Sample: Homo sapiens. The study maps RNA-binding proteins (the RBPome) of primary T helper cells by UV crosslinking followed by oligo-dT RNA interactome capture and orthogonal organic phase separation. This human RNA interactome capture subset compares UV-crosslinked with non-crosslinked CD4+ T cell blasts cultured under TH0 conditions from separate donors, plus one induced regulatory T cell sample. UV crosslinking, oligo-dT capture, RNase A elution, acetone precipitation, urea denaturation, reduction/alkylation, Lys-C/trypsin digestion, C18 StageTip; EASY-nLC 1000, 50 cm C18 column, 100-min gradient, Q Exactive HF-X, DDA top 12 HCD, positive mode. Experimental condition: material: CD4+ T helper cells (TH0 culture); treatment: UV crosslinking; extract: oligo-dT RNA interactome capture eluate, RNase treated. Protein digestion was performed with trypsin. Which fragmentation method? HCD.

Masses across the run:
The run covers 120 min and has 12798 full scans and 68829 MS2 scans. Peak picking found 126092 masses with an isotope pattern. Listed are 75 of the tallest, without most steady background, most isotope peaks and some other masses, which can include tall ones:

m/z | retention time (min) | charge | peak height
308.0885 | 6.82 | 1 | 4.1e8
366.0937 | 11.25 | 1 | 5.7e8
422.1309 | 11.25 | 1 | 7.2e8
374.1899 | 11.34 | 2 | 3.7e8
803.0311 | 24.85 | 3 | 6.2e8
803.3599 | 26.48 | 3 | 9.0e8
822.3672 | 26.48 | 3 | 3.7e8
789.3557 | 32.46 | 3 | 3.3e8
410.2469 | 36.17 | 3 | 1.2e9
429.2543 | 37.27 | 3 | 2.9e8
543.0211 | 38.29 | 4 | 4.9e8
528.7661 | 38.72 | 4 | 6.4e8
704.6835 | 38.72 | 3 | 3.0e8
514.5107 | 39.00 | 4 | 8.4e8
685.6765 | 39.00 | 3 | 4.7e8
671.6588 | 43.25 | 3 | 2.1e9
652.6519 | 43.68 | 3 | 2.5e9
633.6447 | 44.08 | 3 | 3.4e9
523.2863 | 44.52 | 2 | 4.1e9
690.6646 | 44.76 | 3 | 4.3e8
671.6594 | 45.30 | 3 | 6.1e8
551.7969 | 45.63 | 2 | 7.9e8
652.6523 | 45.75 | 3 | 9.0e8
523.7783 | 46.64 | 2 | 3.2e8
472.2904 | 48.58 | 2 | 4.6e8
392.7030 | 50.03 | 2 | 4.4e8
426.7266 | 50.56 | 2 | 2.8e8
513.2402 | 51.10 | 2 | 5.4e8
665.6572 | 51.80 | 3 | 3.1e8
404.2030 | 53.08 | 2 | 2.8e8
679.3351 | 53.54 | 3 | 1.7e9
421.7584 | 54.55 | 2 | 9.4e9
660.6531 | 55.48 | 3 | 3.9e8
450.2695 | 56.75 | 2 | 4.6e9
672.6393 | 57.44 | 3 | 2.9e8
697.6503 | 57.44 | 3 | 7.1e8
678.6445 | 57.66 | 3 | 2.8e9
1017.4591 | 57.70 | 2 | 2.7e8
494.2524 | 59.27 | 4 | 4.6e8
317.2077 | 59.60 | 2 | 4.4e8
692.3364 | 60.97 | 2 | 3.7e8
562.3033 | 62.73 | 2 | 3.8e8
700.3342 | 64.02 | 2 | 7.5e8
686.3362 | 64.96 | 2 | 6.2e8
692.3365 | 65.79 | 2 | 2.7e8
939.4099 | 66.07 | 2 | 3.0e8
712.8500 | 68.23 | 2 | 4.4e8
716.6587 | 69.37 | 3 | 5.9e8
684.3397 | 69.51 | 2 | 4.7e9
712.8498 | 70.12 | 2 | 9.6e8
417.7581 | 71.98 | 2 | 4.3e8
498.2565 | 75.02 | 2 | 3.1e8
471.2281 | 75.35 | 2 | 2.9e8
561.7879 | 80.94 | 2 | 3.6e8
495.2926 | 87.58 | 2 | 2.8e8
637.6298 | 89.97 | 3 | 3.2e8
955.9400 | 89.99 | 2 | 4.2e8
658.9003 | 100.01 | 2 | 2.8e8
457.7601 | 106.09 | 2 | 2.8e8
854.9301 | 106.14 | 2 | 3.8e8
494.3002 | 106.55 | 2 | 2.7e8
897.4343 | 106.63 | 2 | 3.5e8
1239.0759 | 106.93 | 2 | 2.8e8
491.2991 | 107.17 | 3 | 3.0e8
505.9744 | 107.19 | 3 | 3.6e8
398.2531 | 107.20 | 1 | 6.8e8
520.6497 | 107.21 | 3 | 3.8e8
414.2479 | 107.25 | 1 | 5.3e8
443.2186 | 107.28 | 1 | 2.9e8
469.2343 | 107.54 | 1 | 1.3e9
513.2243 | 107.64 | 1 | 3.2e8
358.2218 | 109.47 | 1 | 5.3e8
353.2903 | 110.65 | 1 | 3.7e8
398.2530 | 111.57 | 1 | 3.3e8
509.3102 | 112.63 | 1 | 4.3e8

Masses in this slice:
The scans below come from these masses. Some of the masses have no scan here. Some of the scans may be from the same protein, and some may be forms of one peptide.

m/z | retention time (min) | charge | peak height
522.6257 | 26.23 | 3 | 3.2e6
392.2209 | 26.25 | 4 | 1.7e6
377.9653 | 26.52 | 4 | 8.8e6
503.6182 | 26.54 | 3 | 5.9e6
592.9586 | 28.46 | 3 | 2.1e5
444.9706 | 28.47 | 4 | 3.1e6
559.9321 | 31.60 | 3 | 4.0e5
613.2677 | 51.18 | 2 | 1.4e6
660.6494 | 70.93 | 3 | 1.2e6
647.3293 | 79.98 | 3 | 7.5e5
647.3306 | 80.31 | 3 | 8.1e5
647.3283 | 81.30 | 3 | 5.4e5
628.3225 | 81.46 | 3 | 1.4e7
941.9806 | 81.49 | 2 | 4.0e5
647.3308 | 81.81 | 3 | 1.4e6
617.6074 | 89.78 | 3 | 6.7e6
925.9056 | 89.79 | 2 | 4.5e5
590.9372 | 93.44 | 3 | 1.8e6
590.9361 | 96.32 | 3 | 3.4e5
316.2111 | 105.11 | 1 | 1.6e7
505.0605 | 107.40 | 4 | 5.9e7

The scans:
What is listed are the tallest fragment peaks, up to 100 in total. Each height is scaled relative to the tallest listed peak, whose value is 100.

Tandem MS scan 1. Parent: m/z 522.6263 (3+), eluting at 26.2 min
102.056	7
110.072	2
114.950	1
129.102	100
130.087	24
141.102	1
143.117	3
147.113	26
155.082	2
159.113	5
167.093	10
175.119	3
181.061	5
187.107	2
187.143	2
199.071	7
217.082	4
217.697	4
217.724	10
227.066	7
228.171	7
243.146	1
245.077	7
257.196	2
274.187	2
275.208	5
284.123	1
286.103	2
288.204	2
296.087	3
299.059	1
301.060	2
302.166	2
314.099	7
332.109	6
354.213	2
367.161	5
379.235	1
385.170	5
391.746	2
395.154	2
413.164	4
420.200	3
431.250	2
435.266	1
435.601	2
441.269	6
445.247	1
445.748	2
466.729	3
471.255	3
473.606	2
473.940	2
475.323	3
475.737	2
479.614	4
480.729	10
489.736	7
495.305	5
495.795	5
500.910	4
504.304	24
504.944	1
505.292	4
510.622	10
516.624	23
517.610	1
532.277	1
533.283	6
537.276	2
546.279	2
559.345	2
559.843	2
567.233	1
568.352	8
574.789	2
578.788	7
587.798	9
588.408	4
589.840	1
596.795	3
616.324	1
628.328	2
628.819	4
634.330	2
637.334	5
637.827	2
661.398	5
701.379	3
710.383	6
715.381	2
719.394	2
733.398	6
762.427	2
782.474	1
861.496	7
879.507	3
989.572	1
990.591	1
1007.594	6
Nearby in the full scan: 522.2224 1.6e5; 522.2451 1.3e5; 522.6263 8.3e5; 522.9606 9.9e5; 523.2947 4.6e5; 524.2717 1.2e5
Ranked matches:
- EDSVKPGAH(cam)LTVKK: 90%
From: Heterogeneous nuclear ribonucleoprotein A3 (HNRNPA3, P51991)
Peaks accounted for: y1-18 = 129.10, y1 = 147.11, y9^2 = 504.30, y1-17 = 130.09, precursor-18^3 = 516.62, b9-18^2 = 480.73, b11-18^2 = 587.80, y10^2 = 568.35, b3-18 = 314.10, b9^2 = 489.74, a1 = 102.06, internal VK = 228.17, b2-18 = 227.07, b2 = 245.08, b13^2 = 710.38, y12^3 = 441.27, b3 = 332.11, y9 = 1007.59, internal PGAH(cam)L = 533.28, y2 = 275.21, y9-18^2 = 495.31, internal SV-28 = 159.11, b12-18^2 = 637.33, y12^2 = 661.40, y9-17^2 = 495.80, y5 = 588.41, b4-18 = 413.16, y13^3 = 479.61, a2 = 217.08, y4 = 475.32, b13-18^2 = 701.38, b11^2 = 596.80, internal PGAH(cam) = 420.20, b10^2 = 546.28, b10-18^2 = 537.28, internal KPGA = 354.21, y10-17^2 = 559.84, internal PG = 155.08, internal PGAH(cam)LT = 634.33, immonium H = 110.07, y2-18 = 257.20, b12-17^2 = 637.83, internal SV = 187.11, y10-18^2 = 559.35, y6^2 = 391.75

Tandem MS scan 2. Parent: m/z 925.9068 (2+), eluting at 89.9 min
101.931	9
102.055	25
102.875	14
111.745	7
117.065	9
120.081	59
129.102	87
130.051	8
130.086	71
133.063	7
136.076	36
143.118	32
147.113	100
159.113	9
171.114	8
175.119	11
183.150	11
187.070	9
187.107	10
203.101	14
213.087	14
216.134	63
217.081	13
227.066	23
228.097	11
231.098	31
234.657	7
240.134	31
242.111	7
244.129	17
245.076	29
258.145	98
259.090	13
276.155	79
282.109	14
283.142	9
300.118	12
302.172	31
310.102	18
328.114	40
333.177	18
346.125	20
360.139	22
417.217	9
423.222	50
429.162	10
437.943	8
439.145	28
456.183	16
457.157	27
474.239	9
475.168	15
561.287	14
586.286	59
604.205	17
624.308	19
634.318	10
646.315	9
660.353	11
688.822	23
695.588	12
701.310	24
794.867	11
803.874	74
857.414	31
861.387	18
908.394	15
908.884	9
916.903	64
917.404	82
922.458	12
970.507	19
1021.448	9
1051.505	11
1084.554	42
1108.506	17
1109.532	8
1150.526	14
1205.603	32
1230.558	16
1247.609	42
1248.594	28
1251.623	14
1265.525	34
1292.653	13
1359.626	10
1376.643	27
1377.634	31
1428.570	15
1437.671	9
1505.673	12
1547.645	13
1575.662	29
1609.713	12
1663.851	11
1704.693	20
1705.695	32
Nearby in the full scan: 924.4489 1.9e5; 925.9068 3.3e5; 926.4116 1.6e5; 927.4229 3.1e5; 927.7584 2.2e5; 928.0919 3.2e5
Ranked matches:
- EDTEEYNLRDYFEK: 99%
From: Heterogeneous nuclear ribonucleoprotein A3 (HNRNPA3, P51991)
Peaks accounted for: y1 = 147.11, y2-18 = 258.15, y1-18 = 129.10, precursor-17^2 = 917.40, y2 = 276.16, y12^2 = 803.87, y1-17 = 130.09, precursor-18^2 = 916.90, y4 = 586.29, immonium F = 120.08, y3 = 423.22, y9 = 1247.61, y8 = 1084.55, b3-18 = 328.11, immonium Y = 136.08, b10 = 1265.53, b13 isotope = 1705.70, y6 = 857.41, internal TE = 231.10, b2 = 245.08, b12 = 1575.66, y10 = 1376.64, b4-18 = 457.16, a1 = 102.06, y5 = 701.31, y10^2 = 688.82, b2-18 = 227.07, internal TEE = 360.14, b13 = 1704.69, b3 = 346.13, y7 = 970.51, y9^2 = 624.31, y13^2 = 861.39, b5 = 604.21, y9-17 = 1230.56, b4 = 475.17, b11 = 1428.57, internal TE-28 = 203.10, internal TE-18 = 213.09, a2 = 217.08, internal EE = 259.09, y11 = 1505.67, y12-18^2 = 794.87, y10-17 = 1359.63

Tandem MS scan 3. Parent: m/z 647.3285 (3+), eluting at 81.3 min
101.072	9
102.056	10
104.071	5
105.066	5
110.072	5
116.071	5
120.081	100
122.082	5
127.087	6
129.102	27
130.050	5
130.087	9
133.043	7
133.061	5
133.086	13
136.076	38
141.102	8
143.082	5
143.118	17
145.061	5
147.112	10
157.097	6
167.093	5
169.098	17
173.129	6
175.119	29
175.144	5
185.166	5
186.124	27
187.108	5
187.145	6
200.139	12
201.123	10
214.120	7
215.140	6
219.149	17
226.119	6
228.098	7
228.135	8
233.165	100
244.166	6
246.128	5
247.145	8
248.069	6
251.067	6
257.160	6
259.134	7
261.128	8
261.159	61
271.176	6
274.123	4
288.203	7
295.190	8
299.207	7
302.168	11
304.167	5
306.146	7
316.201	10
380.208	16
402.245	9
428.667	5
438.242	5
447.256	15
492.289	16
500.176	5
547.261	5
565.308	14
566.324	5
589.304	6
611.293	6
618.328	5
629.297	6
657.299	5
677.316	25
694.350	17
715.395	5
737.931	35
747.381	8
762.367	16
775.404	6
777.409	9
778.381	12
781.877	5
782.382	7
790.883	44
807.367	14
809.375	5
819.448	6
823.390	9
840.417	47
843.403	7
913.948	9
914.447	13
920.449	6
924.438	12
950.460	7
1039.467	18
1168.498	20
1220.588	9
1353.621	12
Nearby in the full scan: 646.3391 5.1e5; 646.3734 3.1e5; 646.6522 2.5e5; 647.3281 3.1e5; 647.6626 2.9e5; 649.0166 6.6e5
Ranked matches:
- IFVGGIK(cam)EDTEEYNLR: 60%
- IFVGGIKE(cam)DTEEYNLR: 30%
From: Heterogeneous nuclear ribonucleoprotein A3 (HNRNPA3, P51991)
Peaks accounted for, taking the likeliest candidate: immonium F = 120.08, a2 = 233.17, b2 = 261.16, y14^2 = 840.42, y13^2 = 790.88, immonium Y = 136.08, y1 = 175.12, internal VG-28 = 129.10, y10^2 = 677.32, y9 = 1168.50, y8 = 1039.47, internal FV-28 = 219.15, y5 = 694.35, y12^2 = 762.37, y4 = 565.31, y15^2 isotope = 914.45, y7 = 924.44, internal NL-28 = 200.14, y10 = 1353.62, immonium E = 102.06, y3 = 402.25, y15^2 = 913.95, y6 = 823.39, internal NL = 228.14, internal FV = 247.15, internal IK(cam) = 299.21, internal VGG = 214.12, y2 = 288.20, y13-18^2 isotope = 782.38, y2-17 = 271.18, internal VG = 157.10, internal FVG = 304.17, y13-18^2 = 781.88

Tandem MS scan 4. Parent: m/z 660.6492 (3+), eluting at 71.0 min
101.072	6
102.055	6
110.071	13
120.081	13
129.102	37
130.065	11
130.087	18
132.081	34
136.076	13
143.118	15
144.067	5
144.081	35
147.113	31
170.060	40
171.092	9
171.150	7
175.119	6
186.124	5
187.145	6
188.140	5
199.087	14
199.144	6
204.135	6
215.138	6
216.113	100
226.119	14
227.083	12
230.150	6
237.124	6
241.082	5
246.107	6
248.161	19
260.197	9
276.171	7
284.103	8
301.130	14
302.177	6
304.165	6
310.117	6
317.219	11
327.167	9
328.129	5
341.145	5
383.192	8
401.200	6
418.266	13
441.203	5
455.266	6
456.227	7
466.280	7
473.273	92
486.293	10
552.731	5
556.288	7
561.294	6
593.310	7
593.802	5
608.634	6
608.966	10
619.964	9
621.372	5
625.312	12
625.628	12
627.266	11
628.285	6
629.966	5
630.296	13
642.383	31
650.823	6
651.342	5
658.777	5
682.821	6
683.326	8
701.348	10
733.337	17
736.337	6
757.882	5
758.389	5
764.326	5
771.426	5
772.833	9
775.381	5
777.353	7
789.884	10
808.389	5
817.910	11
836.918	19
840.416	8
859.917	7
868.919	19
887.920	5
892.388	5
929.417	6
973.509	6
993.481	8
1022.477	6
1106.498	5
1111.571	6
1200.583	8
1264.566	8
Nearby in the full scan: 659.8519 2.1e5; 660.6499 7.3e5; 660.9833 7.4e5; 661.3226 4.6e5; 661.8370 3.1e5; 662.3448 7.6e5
Ranked matches:
- (cam)-WGTLTDC(cam)VVM(ox)RDPQTK: 75%
- another sequence or form: 25%
From: Heterogeneous nuclear ribonucleoprotein A3 (HNRNPA3, P51991), if the peptide is right
Peaks accounted for: a1 = 216.11, y4 = 473.27, y1-18 = 129.10, y1 = 147.11, y2 = 248.16, y15^2 = 868.92, y15-64^2 = 836.92, y1-17 = 130.09, y12^2 = 733.34, b2 = 301.13, y13^2 = 789.88, y12-64^2 = 701.35, internal PQT = 327.17, y14^2 = 840.42, y11^2 isotope = 683.33, y15-18^2 = 859.92, y4-18 = 455.27, y11-64^2 = 650.82, y2-18 = 230.15, immonium Q = 101.07, y11^2 = 682.82, y13-64^2 isotope = 758.39, internal DPQ = 341.15, y13-64^2 = 757.88

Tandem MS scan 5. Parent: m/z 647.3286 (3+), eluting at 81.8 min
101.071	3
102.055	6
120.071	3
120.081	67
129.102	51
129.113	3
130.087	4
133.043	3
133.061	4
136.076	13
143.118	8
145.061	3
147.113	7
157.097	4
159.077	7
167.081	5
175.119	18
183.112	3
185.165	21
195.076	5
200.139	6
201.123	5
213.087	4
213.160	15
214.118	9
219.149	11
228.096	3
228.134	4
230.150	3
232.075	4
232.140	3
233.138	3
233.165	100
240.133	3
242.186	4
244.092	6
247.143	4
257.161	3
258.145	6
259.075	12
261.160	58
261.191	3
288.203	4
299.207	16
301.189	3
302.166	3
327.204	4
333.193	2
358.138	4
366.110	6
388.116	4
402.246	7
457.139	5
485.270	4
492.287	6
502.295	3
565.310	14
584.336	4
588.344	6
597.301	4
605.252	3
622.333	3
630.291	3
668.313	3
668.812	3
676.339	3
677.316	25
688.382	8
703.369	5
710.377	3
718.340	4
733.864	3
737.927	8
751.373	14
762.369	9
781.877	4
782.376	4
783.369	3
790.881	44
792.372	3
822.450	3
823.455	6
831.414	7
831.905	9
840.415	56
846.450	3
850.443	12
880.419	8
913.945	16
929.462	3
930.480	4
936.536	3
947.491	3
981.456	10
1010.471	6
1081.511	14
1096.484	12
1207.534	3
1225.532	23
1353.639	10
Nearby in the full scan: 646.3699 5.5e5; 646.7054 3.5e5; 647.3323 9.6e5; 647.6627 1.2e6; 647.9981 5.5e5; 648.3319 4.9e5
Ranked matches:
- IFVGGIKEDTEE(cam)YNLR: 70%
- IFVGGIKEDTE(cam)EYNLR: 5%
- another sequence or form: 25%
From: Heterogeneous nuclear ribonucleoprotein A3 (HNRNPA3, P51991), if the peptide is right
Peaks accounted for, taking the likeliest candidate: a2 = 233.17, immonium F = 120.08, b2 = 261.16, y14^2 = 840.42, internal VG-28 = 129.10, y13^2 = 790.88, y10^2 = 677.32, y9 = 1225.53, y1 = 175.12, y15^2 = 913.95, internal GIK = 299.21, y4 = 565.31, y5 = 751.37, immonium Y = 136.08, y8 = 1096.48, internal FV-28 = 219.15, y10 = 1353.64, y7 = 981.46, internal VGG = 214.12, y12^2 = 762.37, y14-17^2 = 831.91, y6 = 880.42, y14-18^2 = 831.41, y3 = 402.25, internal KE = 258.15, immonium E = 102.06, internal NL-28 = 200.14, y13-17^2 = 782.38, internal VG = 157.10, y2 = 288.20, internal VGGI = 327.20, internal NL = 228.13, internal FV = 247.14, internal IK = 242.19, y13-18^2 = 781.88, y9-18 = 1207.53, y10-18^2 isotope = 668.81, immonium R = 129.11, y10-18^2 = 668.31, internal KE-18 = 240.13, y11^2 = 733.86, internal KE-28 = 230.15

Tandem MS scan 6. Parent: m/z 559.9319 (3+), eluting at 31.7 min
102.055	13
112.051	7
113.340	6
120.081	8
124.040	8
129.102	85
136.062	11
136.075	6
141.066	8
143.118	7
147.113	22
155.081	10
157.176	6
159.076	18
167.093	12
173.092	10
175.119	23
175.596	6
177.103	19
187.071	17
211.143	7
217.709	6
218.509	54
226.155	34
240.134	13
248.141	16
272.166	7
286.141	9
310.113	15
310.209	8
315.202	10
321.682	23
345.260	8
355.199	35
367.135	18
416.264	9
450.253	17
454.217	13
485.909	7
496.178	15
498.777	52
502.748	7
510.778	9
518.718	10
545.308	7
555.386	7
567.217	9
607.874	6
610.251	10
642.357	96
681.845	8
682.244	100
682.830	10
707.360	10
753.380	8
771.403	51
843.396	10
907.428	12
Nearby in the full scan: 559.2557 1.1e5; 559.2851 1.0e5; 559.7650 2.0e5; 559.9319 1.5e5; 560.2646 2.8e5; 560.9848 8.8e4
Ranked matches:
- GEEGH(cam)DPKEPEQLR: 65%
- another sequence or form: 35%
From: Heterogeneous nuclear ribonucleoprotein A3 (HNRNPA3, P51991), if the peptide is right
Peaks accounted for: b6 = 682.24, y5 = 642.36, y8^2 = 498.78, y6 = 771.40, internal PKE = 355.20, internal PK = 226.16, y1 = 175.12, y5^2 = 321.68, a2 = 159.08, internal GH(cam)D = 367.14, b2 = 187.07, y7^2 = 450.25, internal H(cam)D = 310.11, internal EGH(cam)D = 496.18, immonium E = 102.06, b9^2 = 518.72, y3 = 416.26, b5 = 567.22, y11^2 = 681.85, y4 = 545.31

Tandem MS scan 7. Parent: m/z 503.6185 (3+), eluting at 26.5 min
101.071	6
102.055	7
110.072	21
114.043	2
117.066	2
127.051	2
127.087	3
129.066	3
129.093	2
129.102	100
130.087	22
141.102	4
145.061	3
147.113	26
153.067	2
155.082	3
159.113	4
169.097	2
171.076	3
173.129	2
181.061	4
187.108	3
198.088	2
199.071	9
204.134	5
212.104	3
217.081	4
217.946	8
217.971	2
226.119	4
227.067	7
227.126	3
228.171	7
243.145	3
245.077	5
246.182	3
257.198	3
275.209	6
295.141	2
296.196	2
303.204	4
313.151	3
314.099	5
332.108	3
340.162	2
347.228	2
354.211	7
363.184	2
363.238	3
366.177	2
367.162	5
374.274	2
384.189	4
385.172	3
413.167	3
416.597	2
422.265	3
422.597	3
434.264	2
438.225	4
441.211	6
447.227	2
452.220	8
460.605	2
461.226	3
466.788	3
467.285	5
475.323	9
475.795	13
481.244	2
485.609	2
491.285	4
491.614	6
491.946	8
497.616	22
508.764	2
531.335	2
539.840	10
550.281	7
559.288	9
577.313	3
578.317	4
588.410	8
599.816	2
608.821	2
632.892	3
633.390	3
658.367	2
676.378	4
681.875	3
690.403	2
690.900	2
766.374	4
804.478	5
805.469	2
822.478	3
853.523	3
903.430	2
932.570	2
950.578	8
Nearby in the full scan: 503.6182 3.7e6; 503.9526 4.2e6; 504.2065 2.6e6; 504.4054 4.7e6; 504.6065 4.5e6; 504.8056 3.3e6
Compared with scan 1, the neutral mass is about 57.02 Da lighter. The peaks in common include that scan's b2, b3, y1, y2, y4 and y5. Moved by the same mass, divided by the ion's charge: scan 1's b9^2 to 461.23, b13^2 to 681.88, y6^2 to 363.24, y9 to 950.58, y9^2 to 475.80.
Ranked matches:
- EDSVKPGAHLTVKK: 99%
From: Heterogeneous nuclear ribonucleoprotein A3 (HNRNPA3, P51991)
Peaks accounted for: y1-18 = 129.10, y1 = 147.11, precursor-18^3 = 497.62, y1-17 = 130.09, immonium H = 110.07, y9^2 = 475.80, y10^2 = 539.84, b11-18^2 = 559.29, y4 = 475.32, y9 = 950.58, y5 = 588.41, b9-18^2 = 452.22, b2-18 = 227.07, a1 = 102.06, internal KPGA = 354.21, internal VK = 228.17, y2 = 275.21, internal GA-28 = 101.07, b2 = 245.08, y9-17^2 = 467.29, b3-18 = 314.10, internal SV-28 = 159.11, a2 = 217.08, b8-17^2 = 384.19, b8-18 = 766.37, internal PGA = 226.12, internal PG-28 = 127.09, b9^2 = 461.23, y6^2 = 363.24, b4-18 = 413.17, internal PGAHLT = 577.31, internal GA = 129.07, y2-18 = 257.20, y12^3 isotope = 422.60, b3 = 332.11, y12^2 isotope = 633.39, internal PG = 155.08, y12^2 = 632.89, y9-18^2 = 466.79, internal SV = 187.11, y12^3 = 422.27, y8 = 853.52, b13^2 = 681.88, b10-18^2 = 508.76, internal SV-18 = 169.10, y13^3 = 460.61, y13^2 isotope = 690.90, y10-17^2 = 531.34, b9-18 = 903.43, y3 = 374.27, y9-18 = 932.57, b12-18^2 = 608.82, y13^2 = 690.40

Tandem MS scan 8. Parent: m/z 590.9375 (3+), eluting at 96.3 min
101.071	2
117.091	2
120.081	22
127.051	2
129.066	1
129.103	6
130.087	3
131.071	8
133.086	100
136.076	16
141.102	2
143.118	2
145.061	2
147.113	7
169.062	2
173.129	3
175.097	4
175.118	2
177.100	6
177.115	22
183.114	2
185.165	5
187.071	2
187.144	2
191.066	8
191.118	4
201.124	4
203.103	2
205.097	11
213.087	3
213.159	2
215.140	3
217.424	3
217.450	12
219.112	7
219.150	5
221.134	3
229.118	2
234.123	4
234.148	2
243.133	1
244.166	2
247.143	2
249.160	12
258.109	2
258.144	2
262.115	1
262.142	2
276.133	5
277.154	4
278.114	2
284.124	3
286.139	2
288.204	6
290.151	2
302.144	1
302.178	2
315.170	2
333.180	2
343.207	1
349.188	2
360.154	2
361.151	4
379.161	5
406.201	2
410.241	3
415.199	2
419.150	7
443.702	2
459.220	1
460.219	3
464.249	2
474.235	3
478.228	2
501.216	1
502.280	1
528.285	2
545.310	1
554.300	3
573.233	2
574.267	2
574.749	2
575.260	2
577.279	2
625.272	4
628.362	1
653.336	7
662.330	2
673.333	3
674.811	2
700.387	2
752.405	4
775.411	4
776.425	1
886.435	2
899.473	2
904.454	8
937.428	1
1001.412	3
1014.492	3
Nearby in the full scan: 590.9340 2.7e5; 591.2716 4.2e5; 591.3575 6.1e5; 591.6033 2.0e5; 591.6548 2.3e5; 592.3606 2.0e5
Ranked matches:
- GFAFVTFDDH(cam)DTVDK: 55%
- GFAFVTFDD(cam)HDTVDK: 15%
- another sequence or form: 30%
From: Heterogeneous nuclear ribonucleoprotein A3 (HNRNPA3, P51991), if the peptide is right
Peaks accounted for, taking the likeliest candidate: immonium F = 120.08, b2 = 205.10, y1 = 147.11, y1-18 = 129.10, a2 = 177.10, b3 = 276.13, y10^2 = 625.27, y8 = 1001.41, y1-17 = 130.09, y11^2 = 674.81, y9^2 = 574.75, y2 = 262.14, y5 = 577.28, y7^2 = 443.70, y8^2 = 501.22

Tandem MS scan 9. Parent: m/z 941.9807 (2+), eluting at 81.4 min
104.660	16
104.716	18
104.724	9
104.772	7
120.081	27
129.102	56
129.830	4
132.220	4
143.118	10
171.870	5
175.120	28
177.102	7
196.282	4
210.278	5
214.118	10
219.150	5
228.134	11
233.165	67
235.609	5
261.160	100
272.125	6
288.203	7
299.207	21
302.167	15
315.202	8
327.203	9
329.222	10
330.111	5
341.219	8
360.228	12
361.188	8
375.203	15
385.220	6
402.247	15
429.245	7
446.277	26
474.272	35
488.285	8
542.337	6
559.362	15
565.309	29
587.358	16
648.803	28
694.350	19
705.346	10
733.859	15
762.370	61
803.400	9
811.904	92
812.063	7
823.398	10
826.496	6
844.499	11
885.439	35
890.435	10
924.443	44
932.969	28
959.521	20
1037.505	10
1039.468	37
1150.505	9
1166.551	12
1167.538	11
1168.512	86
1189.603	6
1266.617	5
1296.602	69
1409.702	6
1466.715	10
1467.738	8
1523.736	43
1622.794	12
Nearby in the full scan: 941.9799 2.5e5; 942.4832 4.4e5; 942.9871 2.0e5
Ranked matches:
- IFVGGIKEDTEEYNLR: 99%
From: Heterogeneous nuclear ribonucleoprotein A3 (HNRNPA3, P51991)
Peaks accounted for: b2 = 261.16, y14^2 = 811.90, y9 = 1168.51, y10 = 1296.60, a2 = 233.17, y13^2 = 762.37, y7 = 924.44, y13 = 1523.74, y8 = 1039.47, y15^2 = 885.44, b5 = 474.27, y4 = 565.31, y10^2 = 648.80, y1 = 175.12, precursor-18^2 = 932.97, immonium F = 120.08, a5 = 446.28, internal GIK = 299.21, b9 = 959.52, y5 = 694.35, b6 = 587.36, a6 = 559.36, y12^2 = 733.86, y3 = 402.25, b3 = 360.23, y14 = 1622.79, internal NL = 228.13, b8 = 844.50, y6 = 823.40, y12 = 1466.72, internal VGG = 214.12, y11^2 = 705.35, y14-17^2 = 803.40, y9-18 = 1150.51, internal VGGI = 327.20, internal FVGG = 361.19, y2 = 288.20, b11 = 1189.60, y11 = 1409.70, y3-17 = 385.22

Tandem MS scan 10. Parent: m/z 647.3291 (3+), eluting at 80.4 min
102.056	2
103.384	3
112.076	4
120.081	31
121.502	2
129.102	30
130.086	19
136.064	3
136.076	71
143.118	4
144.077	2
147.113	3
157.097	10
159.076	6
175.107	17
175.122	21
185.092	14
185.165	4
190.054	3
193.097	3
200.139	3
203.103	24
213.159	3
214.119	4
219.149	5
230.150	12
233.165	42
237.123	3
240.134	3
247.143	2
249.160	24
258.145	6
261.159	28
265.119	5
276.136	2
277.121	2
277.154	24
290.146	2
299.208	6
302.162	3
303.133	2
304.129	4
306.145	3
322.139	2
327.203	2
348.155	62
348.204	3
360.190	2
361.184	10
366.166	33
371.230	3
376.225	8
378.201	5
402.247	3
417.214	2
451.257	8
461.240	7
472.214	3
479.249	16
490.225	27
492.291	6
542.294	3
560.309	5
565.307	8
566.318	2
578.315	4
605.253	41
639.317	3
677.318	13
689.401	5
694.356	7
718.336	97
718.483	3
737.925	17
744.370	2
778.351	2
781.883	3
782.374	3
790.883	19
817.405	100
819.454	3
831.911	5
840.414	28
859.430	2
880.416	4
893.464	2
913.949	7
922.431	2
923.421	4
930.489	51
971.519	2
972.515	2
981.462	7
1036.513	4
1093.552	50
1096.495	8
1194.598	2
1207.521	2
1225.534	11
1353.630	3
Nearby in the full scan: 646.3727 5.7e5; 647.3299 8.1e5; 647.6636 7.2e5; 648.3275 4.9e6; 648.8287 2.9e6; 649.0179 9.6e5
Compared with scan 9, this peptide measures about 57.02 Da heavier. Recurring here: that scan's b2, y3, y4 and y5. Shifted by that mass: that scan's y6 to 880.42, y7 to 981.46, y8 to 1096.50, y9 to 1225.53, y10 to 1353.63.
Ranked matches:
- IFVGGIKEDTE(cam)EYNLR: 85%
- another sequence or form: 15%
From: Heterogeneous nuclear ribonucleoprotein A3 (HNRNPA3, P51991)
Peaks accounted for: immonium Y = 136.08, a2 = 233.17, immonium F = 120.08, b2 = 261.16, y14^2 = 840.41, y13^2 = 790.88, y10^2 = 677.32, y9 = 1225.53, y4 = 565.31, y8 = 1096.50, y5 = 694.36, y15^2 = 913.95, y7 = 981.46, internal GIK = 299.21, y14-17^2 = 831.91, internal VGG = 214.12, y6 = 880.42, y10 = 1353.63, y13-18^2 = 781.88, internal IKE = 371.23, y3 = 402.25, y13-17^2 = 782.37, internal VGGI = 327.20, immonium E = 102.06, y9-18 = 1207.52

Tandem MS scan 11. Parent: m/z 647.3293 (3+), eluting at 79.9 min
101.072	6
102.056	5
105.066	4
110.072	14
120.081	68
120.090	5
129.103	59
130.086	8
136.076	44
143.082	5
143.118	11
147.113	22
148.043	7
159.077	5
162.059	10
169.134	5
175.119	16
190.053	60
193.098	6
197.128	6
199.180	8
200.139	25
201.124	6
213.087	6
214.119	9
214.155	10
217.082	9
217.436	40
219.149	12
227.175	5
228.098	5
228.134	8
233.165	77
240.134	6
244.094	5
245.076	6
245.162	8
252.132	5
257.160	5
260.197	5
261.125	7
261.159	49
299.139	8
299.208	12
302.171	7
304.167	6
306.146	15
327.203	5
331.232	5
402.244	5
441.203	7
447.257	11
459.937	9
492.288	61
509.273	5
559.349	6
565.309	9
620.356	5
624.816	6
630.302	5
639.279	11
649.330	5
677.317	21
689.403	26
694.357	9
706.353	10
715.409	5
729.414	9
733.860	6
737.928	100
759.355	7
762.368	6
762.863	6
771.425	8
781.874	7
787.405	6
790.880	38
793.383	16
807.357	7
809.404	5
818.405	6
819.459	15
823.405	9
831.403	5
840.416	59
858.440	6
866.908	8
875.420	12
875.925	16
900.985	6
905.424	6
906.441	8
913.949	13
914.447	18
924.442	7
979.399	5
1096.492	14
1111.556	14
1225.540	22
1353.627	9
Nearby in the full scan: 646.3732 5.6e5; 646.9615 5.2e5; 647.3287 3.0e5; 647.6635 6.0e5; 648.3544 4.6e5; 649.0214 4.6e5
Same precursor as scan 10. A modification may sit on another residue here, which would move the fragments between the two sites. The peaks in common include that scan's y5, y8, y9, y10, y10^2, y13^2, y14^2 and y15^2.
Ranked matches:
- IFVGGIKED(cam)TEEYNLR: 85%
- another sequence or form: 15%
From: Heterogeneous nuclear ribonucleoprotein A3 (HNRNPA3, P51991)
Peaks accounted for: a2 = 233.17, immonium F = 120.08, y14^2 = 840.42, b2 = 261.16, immonium Y = 136.08, y13^2 = 790.88, y9 = 1225.54, y10^2 = 677.32, y15^2 isotope = 914.45, y1 = 175.12, y8 = 1096.49, y15^2 = 913.95, internal GIK = 299.21, y4 = 565.31, internal VGG = 214.12, y5 = 694.36, y10 = 1353.63, internal GGI = 228.13, y13-18^2 = 781.87, y7 = 924.44, y12^2 isotope = 762.86, y11^2 = 733.86, internal FVG = 304.17, y12^2 = 762.37, y3 = 402.24, internal VGGI = 327.20, y14-18^2 = 831.40, immonium E = 102.06

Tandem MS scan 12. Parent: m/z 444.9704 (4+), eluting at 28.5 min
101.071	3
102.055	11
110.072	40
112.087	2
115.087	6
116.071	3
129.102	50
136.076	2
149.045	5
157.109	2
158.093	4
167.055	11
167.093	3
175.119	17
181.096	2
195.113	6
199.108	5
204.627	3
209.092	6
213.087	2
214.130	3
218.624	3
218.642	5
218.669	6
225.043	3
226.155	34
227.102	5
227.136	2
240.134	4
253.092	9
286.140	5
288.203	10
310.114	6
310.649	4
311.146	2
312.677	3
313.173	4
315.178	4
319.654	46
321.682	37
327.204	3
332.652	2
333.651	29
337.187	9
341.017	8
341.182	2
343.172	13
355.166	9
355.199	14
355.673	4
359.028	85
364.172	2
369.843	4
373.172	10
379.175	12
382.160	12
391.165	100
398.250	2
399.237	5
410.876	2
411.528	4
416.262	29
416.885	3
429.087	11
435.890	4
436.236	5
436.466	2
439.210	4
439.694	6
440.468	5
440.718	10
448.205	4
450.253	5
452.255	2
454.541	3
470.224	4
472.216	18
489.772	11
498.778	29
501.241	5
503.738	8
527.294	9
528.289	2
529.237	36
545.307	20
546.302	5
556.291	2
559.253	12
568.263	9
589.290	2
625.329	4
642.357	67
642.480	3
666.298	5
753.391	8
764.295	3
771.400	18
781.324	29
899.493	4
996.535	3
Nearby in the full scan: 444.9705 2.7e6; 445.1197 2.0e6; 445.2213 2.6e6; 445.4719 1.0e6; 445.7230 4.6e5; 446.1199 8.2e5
Ranked matches:
- RGEEGHDPKEPEQLR: 99%
From: Heterogeneous nuclear ribonucleoprotein A3 (HNRNPA3, P51991)
Peaks accounted for: b7^2 = 391.17, y5 = 642.36, immonium H = 110.07, y5^2 = 321.68, b5 = 529.24, internal PK = 226.16, b7 = 781.32, b6^2 = 333.65, y8^2 = 498.78, y3 = 416.26, y4 = 545.31, y6 = 771.40, b4 = 472.22, y1 = 175.12, internal PKE = 355.20, b3 = 343.17, b10-18^2 = 559.25, b10^3 = 379.18, b7-18^2 = 382.16, immonium E = 102.06, y8-18^2 = 489.77, precursor-17^4 = 440.72, y2 = 288.20, b10^2 = 568.26, internal PKE-18 = 337.19, internal HD = 253.09, y4-18 = 527.29, y6-18 = 753.39, b9^2 = 503.74, internal GHD = 310.11, internal EP-18 = 209.09, b8^2 = 439.69, internal EP-28 = 199.11, y7^2 = 450.25, b6 = 666.30, y3-17 = 399.24, internal EP = 227.10, a5 = 501.24, precursor-18^4 = 440.47, y7 = 899.49, y1-17 = 158.09, y5-17 = 625.33, b11^3 = 411.53, y11^3 = 435.89, internal DPKE = 470.22, a3 = 315.18, y10^3 = 416.89, b12^3 = 454.54, b7-17 = 764.30, immonium Q = 101.07, b2 = 214.13, y5-18^2 = 312.68, y3-18 = 398.25, y9^2 = 556.29, y1-18 = 157.11, internal DPK = 341.18, internal DP = 213.09, immonium R-17 = 112.09

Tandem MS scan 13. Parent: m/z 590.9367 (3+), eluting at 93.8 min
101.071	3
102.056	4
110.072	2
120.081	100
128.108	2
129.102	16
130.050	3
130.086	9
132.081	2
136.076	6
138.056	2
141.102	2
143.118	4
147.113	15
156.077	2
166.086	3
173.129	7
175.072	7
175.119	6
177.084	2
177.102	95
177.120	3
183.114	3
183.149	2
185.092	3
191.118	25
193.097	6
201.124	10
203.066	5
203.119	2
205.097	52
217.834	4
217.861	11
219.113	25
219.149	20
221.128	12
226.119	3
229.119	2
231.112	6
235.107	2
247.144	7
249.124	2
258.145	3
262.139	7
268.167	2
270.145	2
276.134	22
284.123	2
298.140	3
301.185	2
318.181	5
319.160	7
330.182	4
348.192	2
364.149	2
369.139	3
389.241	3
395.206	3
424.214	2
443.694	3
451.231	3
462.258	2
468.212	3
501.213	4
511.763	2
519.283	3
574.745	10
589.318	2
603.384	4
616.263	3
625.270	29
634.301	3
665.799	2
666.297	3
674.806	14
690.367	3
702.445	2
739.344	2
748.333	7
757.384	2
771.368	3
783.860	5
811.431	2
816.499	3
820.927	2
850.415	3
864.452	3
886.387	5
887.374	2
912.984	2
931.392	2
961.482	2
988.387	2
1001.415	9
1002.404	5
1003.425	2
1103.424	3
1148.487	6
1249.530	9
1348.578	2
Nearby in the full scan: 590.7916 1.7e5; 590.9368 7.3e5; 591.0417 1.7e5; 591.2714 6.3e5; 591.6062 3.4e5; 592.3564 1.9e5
Ranked matches:
- GFAFVTFDDHD(cam)TVDK: 40%
- GFAFVTFDDHDTVD(cam)K: 20%
- GFAFVTFDDH(cam)DTVDK: 10%
- another sequence or form: 30%
From: Heterogeneous nuclear ribonucleoprotein A3 (HNRNPA3, P51991), if the peptide is right
Peaks accounted for, taking the likeliest candidate: immonium F = 120.08, a2 = 177.10, b2 = 205.10, y10^2 = 625.27, internal FA = 219.11, internal FA-28 = 191.12, b3 = 276.13, internal FV-28 = 219.15, y1-18 = 129.10, y1 = 147.11, y11^2 = 674.81, internal TF-28 = 221.13, y9^2 = 574.75, internal VT = 201.12, y8 = 1001.42, y1-17 = 130.09, y10 = 1249.53, y2 = 262.14, internal VT-28 = 173.13, internal FV = 247.14, y12^2 = 748.33, internal TF-18 = 231.11, y9 = 1148.49, y7 = 886.39, y13^2 = 783.86, internal AFV = 318.18, y8^2 = 501.21, internal FVT-18 = 330.18, y7^2 = 443.69, y10-18^2 = 616.26, y5 = 634.30, y6 = 771.37, y11-17^2 = 666.30, internal VT-18 = 183.11, internal TFD = 364.15, y11-18^2 = 665.80, y11 = 1348.58, internal TF = 249.12, y4 = 462.26, immonium H = 110.07, y12-18^2 = 739.34, internal FVT = 348.19

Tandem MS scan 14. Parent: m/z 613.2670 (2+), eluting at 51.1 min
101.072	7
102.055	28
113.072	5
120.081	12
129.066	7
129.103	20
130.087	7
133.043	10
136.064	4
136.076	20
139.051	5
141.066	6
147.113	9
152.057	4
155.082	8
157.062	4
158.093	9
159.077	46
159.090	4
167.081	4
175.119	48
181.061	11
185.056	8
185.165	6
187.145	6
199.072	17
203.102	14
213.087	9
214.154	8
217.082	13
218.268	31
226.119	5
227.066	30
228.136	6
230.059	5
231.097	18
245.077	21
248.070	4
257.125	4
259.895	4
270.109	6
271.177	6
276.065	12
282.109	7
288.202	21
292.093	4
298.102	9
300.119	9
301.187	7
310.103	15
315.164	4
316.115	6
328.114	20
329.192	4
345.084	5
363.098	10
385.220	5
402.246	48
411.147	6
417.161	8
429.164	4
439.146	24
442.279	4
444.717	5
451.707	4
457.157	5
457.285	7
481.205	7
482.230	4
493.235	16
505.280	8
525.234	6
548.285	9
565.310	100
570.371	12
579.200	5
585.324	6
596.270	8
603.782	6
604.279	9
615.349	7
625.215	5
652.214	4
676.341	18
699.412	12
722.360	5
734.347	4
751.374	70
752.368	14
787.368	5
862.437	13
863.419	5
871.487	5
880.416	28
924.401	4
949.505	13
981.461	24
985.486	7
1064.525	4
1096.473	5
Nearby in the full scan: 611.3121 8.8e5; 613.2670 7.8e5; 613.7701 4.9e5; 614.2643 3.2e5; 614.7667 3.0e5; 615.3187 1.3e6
Against scan 9, this peptide measures about 657.43 Da lighter. Shared peaks include that scan's y1, y2, y3 and y4.
Ranked matches:
- EDTEE(cam)YNLR: 75%
- another sequence or form: 25%
From: Heterogeneous nuclear ribonucleoprotein A3 (HNRNPA3, P51991), if the peptide is right
Peaks accounted for: y4 = 565.31, y5 = 751.37, y1 = 175.12, y3 = 402.25, b2-18 = 227.07, y6 = 880.42, a1 = 102.06, y7 = 981.46, y2 = 288.20, b2 = 245.08, b3-18 = 328.11, immonium Y = 136.08, internal TE = 231.10, internal TE-28 = 203.10, a2 = 217.08, internal EE(cam)-18 = 298.10, internal TE-18 = 213.09, y1-17 = 158.09, y4-17 = 548.29, internal TEE(cam) = 417.16, internal EE(cam) = 316.12, internal NL = 228.14, y2-17 = 271.18, b4-18 = 457.16, y3-17 = 385.22, y5-17 = 734.35, y7-18^2 = 482.23

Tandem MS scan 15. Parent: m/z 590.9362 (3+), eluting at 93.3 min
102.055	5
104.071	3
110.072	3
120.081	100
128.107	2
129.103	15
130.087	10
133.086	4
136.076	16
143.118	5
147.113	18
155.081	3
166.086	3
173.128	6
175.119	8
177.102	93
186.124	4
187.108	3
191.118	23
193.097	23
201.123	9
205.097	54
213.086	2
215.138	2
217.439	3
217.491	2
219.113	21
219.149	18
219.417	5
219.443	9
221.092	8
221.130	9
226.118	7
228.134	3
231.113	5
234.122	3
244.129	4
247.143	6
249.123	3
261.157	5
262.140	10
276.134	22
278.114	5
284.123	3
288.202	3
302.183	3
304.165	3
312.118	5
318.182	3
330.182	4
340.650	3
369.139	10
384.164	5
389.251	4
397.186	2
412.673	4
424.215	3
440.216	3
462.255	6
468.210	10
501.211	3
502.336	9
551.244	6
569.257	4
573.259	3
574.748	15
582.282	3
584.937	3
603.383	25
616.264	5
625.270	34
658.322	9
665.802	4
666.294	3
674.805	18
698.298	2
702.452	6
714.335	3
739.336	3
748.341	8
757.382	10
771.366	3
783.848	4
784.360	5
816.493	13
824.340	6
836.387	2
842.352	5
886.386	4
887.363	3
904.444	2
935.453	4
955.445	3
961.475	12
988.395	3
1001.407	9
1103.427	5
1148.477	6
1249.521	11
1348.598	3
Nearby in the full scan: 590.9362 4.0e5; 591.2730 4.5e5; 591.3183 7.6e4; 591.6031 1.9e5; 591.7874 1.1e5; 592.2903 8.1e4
Ranked matches:
- GFAFVTFDDH(cam)DTVDK: 45%
- GFAFVTFDDHD(cam)TVDK: 20%
- GFAFVTFDD(cam)HDTVDK: 5%
- another sequence or form: 30%
From: Heterogeneous nuclear ribonucleoprotein A3 (HNRNPA3, P51991), if the peptide is right
Peaks accounted for, taking the likeliest candidate: immonium F = 120.08, a2 = 177.10, b2 = 205.10, y10^2 = 625.27, internal FA-28 = 191.12, b3 = 276.13, internal FA = 219.11, y11^2 = 674.81, internal FV-28 = 219.15, y1 = 147.11, y1-18 = 129.10, y9^2 = 574.75, y10 = 1249.52, y2 = 262.14, y1-17 = 130.09, y8 = 1001.41, internal VT = 201.12, internal TF-28 = 221.13, y12^2 = 748.34, y9 = 1148.48, internal FV = 247.14, internal VT-28 = 173.13, y4 = 462.26, internal TF-18 = 231.11, y10-18^2 = 616.26, y7 = 886.39, y13^2 = 783.85, y2-18 = 244.13, y11-18^2 = 665.80, y8^2 = 501.21, precursor-18^3 = 584.94, immonium H = 110.07, internal AFV = 318.18, internal TF = 249.12, y6 = 771.37, y11 = 1348.60, y11-17^2 = 666.29, y12-18^2 = 739.34

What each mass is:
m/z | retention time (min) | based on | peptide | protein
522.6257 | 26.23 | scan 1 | EDSVKPGAH(cam)LTVKK | HNRNPA3
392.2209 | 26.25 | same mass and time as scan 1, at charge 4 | EDSVKPGAH(cam)LTVKK | HNRNPA3
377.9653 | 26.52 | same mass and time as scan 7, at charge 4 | EDSVKPGAHLTVKK | HNRNPA3
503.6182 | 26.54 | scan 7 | EDSVKPGAHLTVKK | HNRNPA3
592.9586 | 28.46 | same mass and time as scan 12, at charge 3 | RGEEGHDPKEPEQLR | HNRNPA3
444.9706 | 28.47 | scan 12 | RGEEGHDPKEPEQLR | HNRNPA3
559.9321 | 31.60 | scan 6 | GEEGH(cam)DPKEPEQLR (uncertain) | HNRNPA3, if the peptide is right
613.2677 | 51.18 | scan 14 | EDTEE(cam)YNLR (uncertain) | HNRNPA3, if the peptide is right
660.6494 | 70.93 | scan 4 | (cam)-WGTLTDC(cam)VVM(ox)RDPQTK (uncertain) | HNRNPA3, if the peptide is right
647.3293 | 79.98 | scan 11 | IFVGGIKED(cam)TEEYNLR | HNRNPA3
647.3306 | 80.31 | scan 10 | IFVGGIKEDTE(cam)EYNLR | HNRNPA3
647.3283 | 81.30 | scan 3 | IFVGGIK(cam)EDTEEYNLR (site uncertain) | HNRNPA3
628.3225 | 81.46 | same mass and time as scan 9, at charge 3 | IFVGGIKEDTEEYNLR | HNRNPA3
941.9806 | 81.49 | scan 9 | IFVGGIKEDTEEYNLR | HNRNPA3
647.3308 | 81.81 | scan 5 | IFVGGIKEDTEE(cam)YNLR (uncertain) | HNRNPA3, if the peptide is right
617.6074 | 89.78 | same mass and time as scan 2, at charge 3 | EDTEEYNLRDYFEK | HNRNPA3
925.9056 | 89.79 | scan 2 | EDTEEYNLRDYFEK | HNRNPA3
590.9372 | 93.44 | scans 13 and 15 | GFAFVTFDDH(cam)DTVDK (only a guess) | HNRNPA3, if the peptide is right
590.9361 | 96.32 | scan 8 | GFAFVTFDDH(cam)DTVDK (uncertain) | HNRNPA3, if the peptide is right
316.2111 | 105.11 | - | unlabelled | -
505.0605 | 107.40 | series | probably a PEG-type polymer or detergent, one of a series 44.026 Da apart in neutral mass | -

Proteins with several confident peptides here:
- Scans 1, 2, 3, 7, 9, 10, 11 and 12: 4 peptides of Heterogeneous nuclear ribonucleoprotein A3 (HNRNPA3, P51991). These scans cover residues 21-35 and 114-148 of its 378 residues. Scans 4, 5, 6, 8, 13, 14 and 15 may belong here too.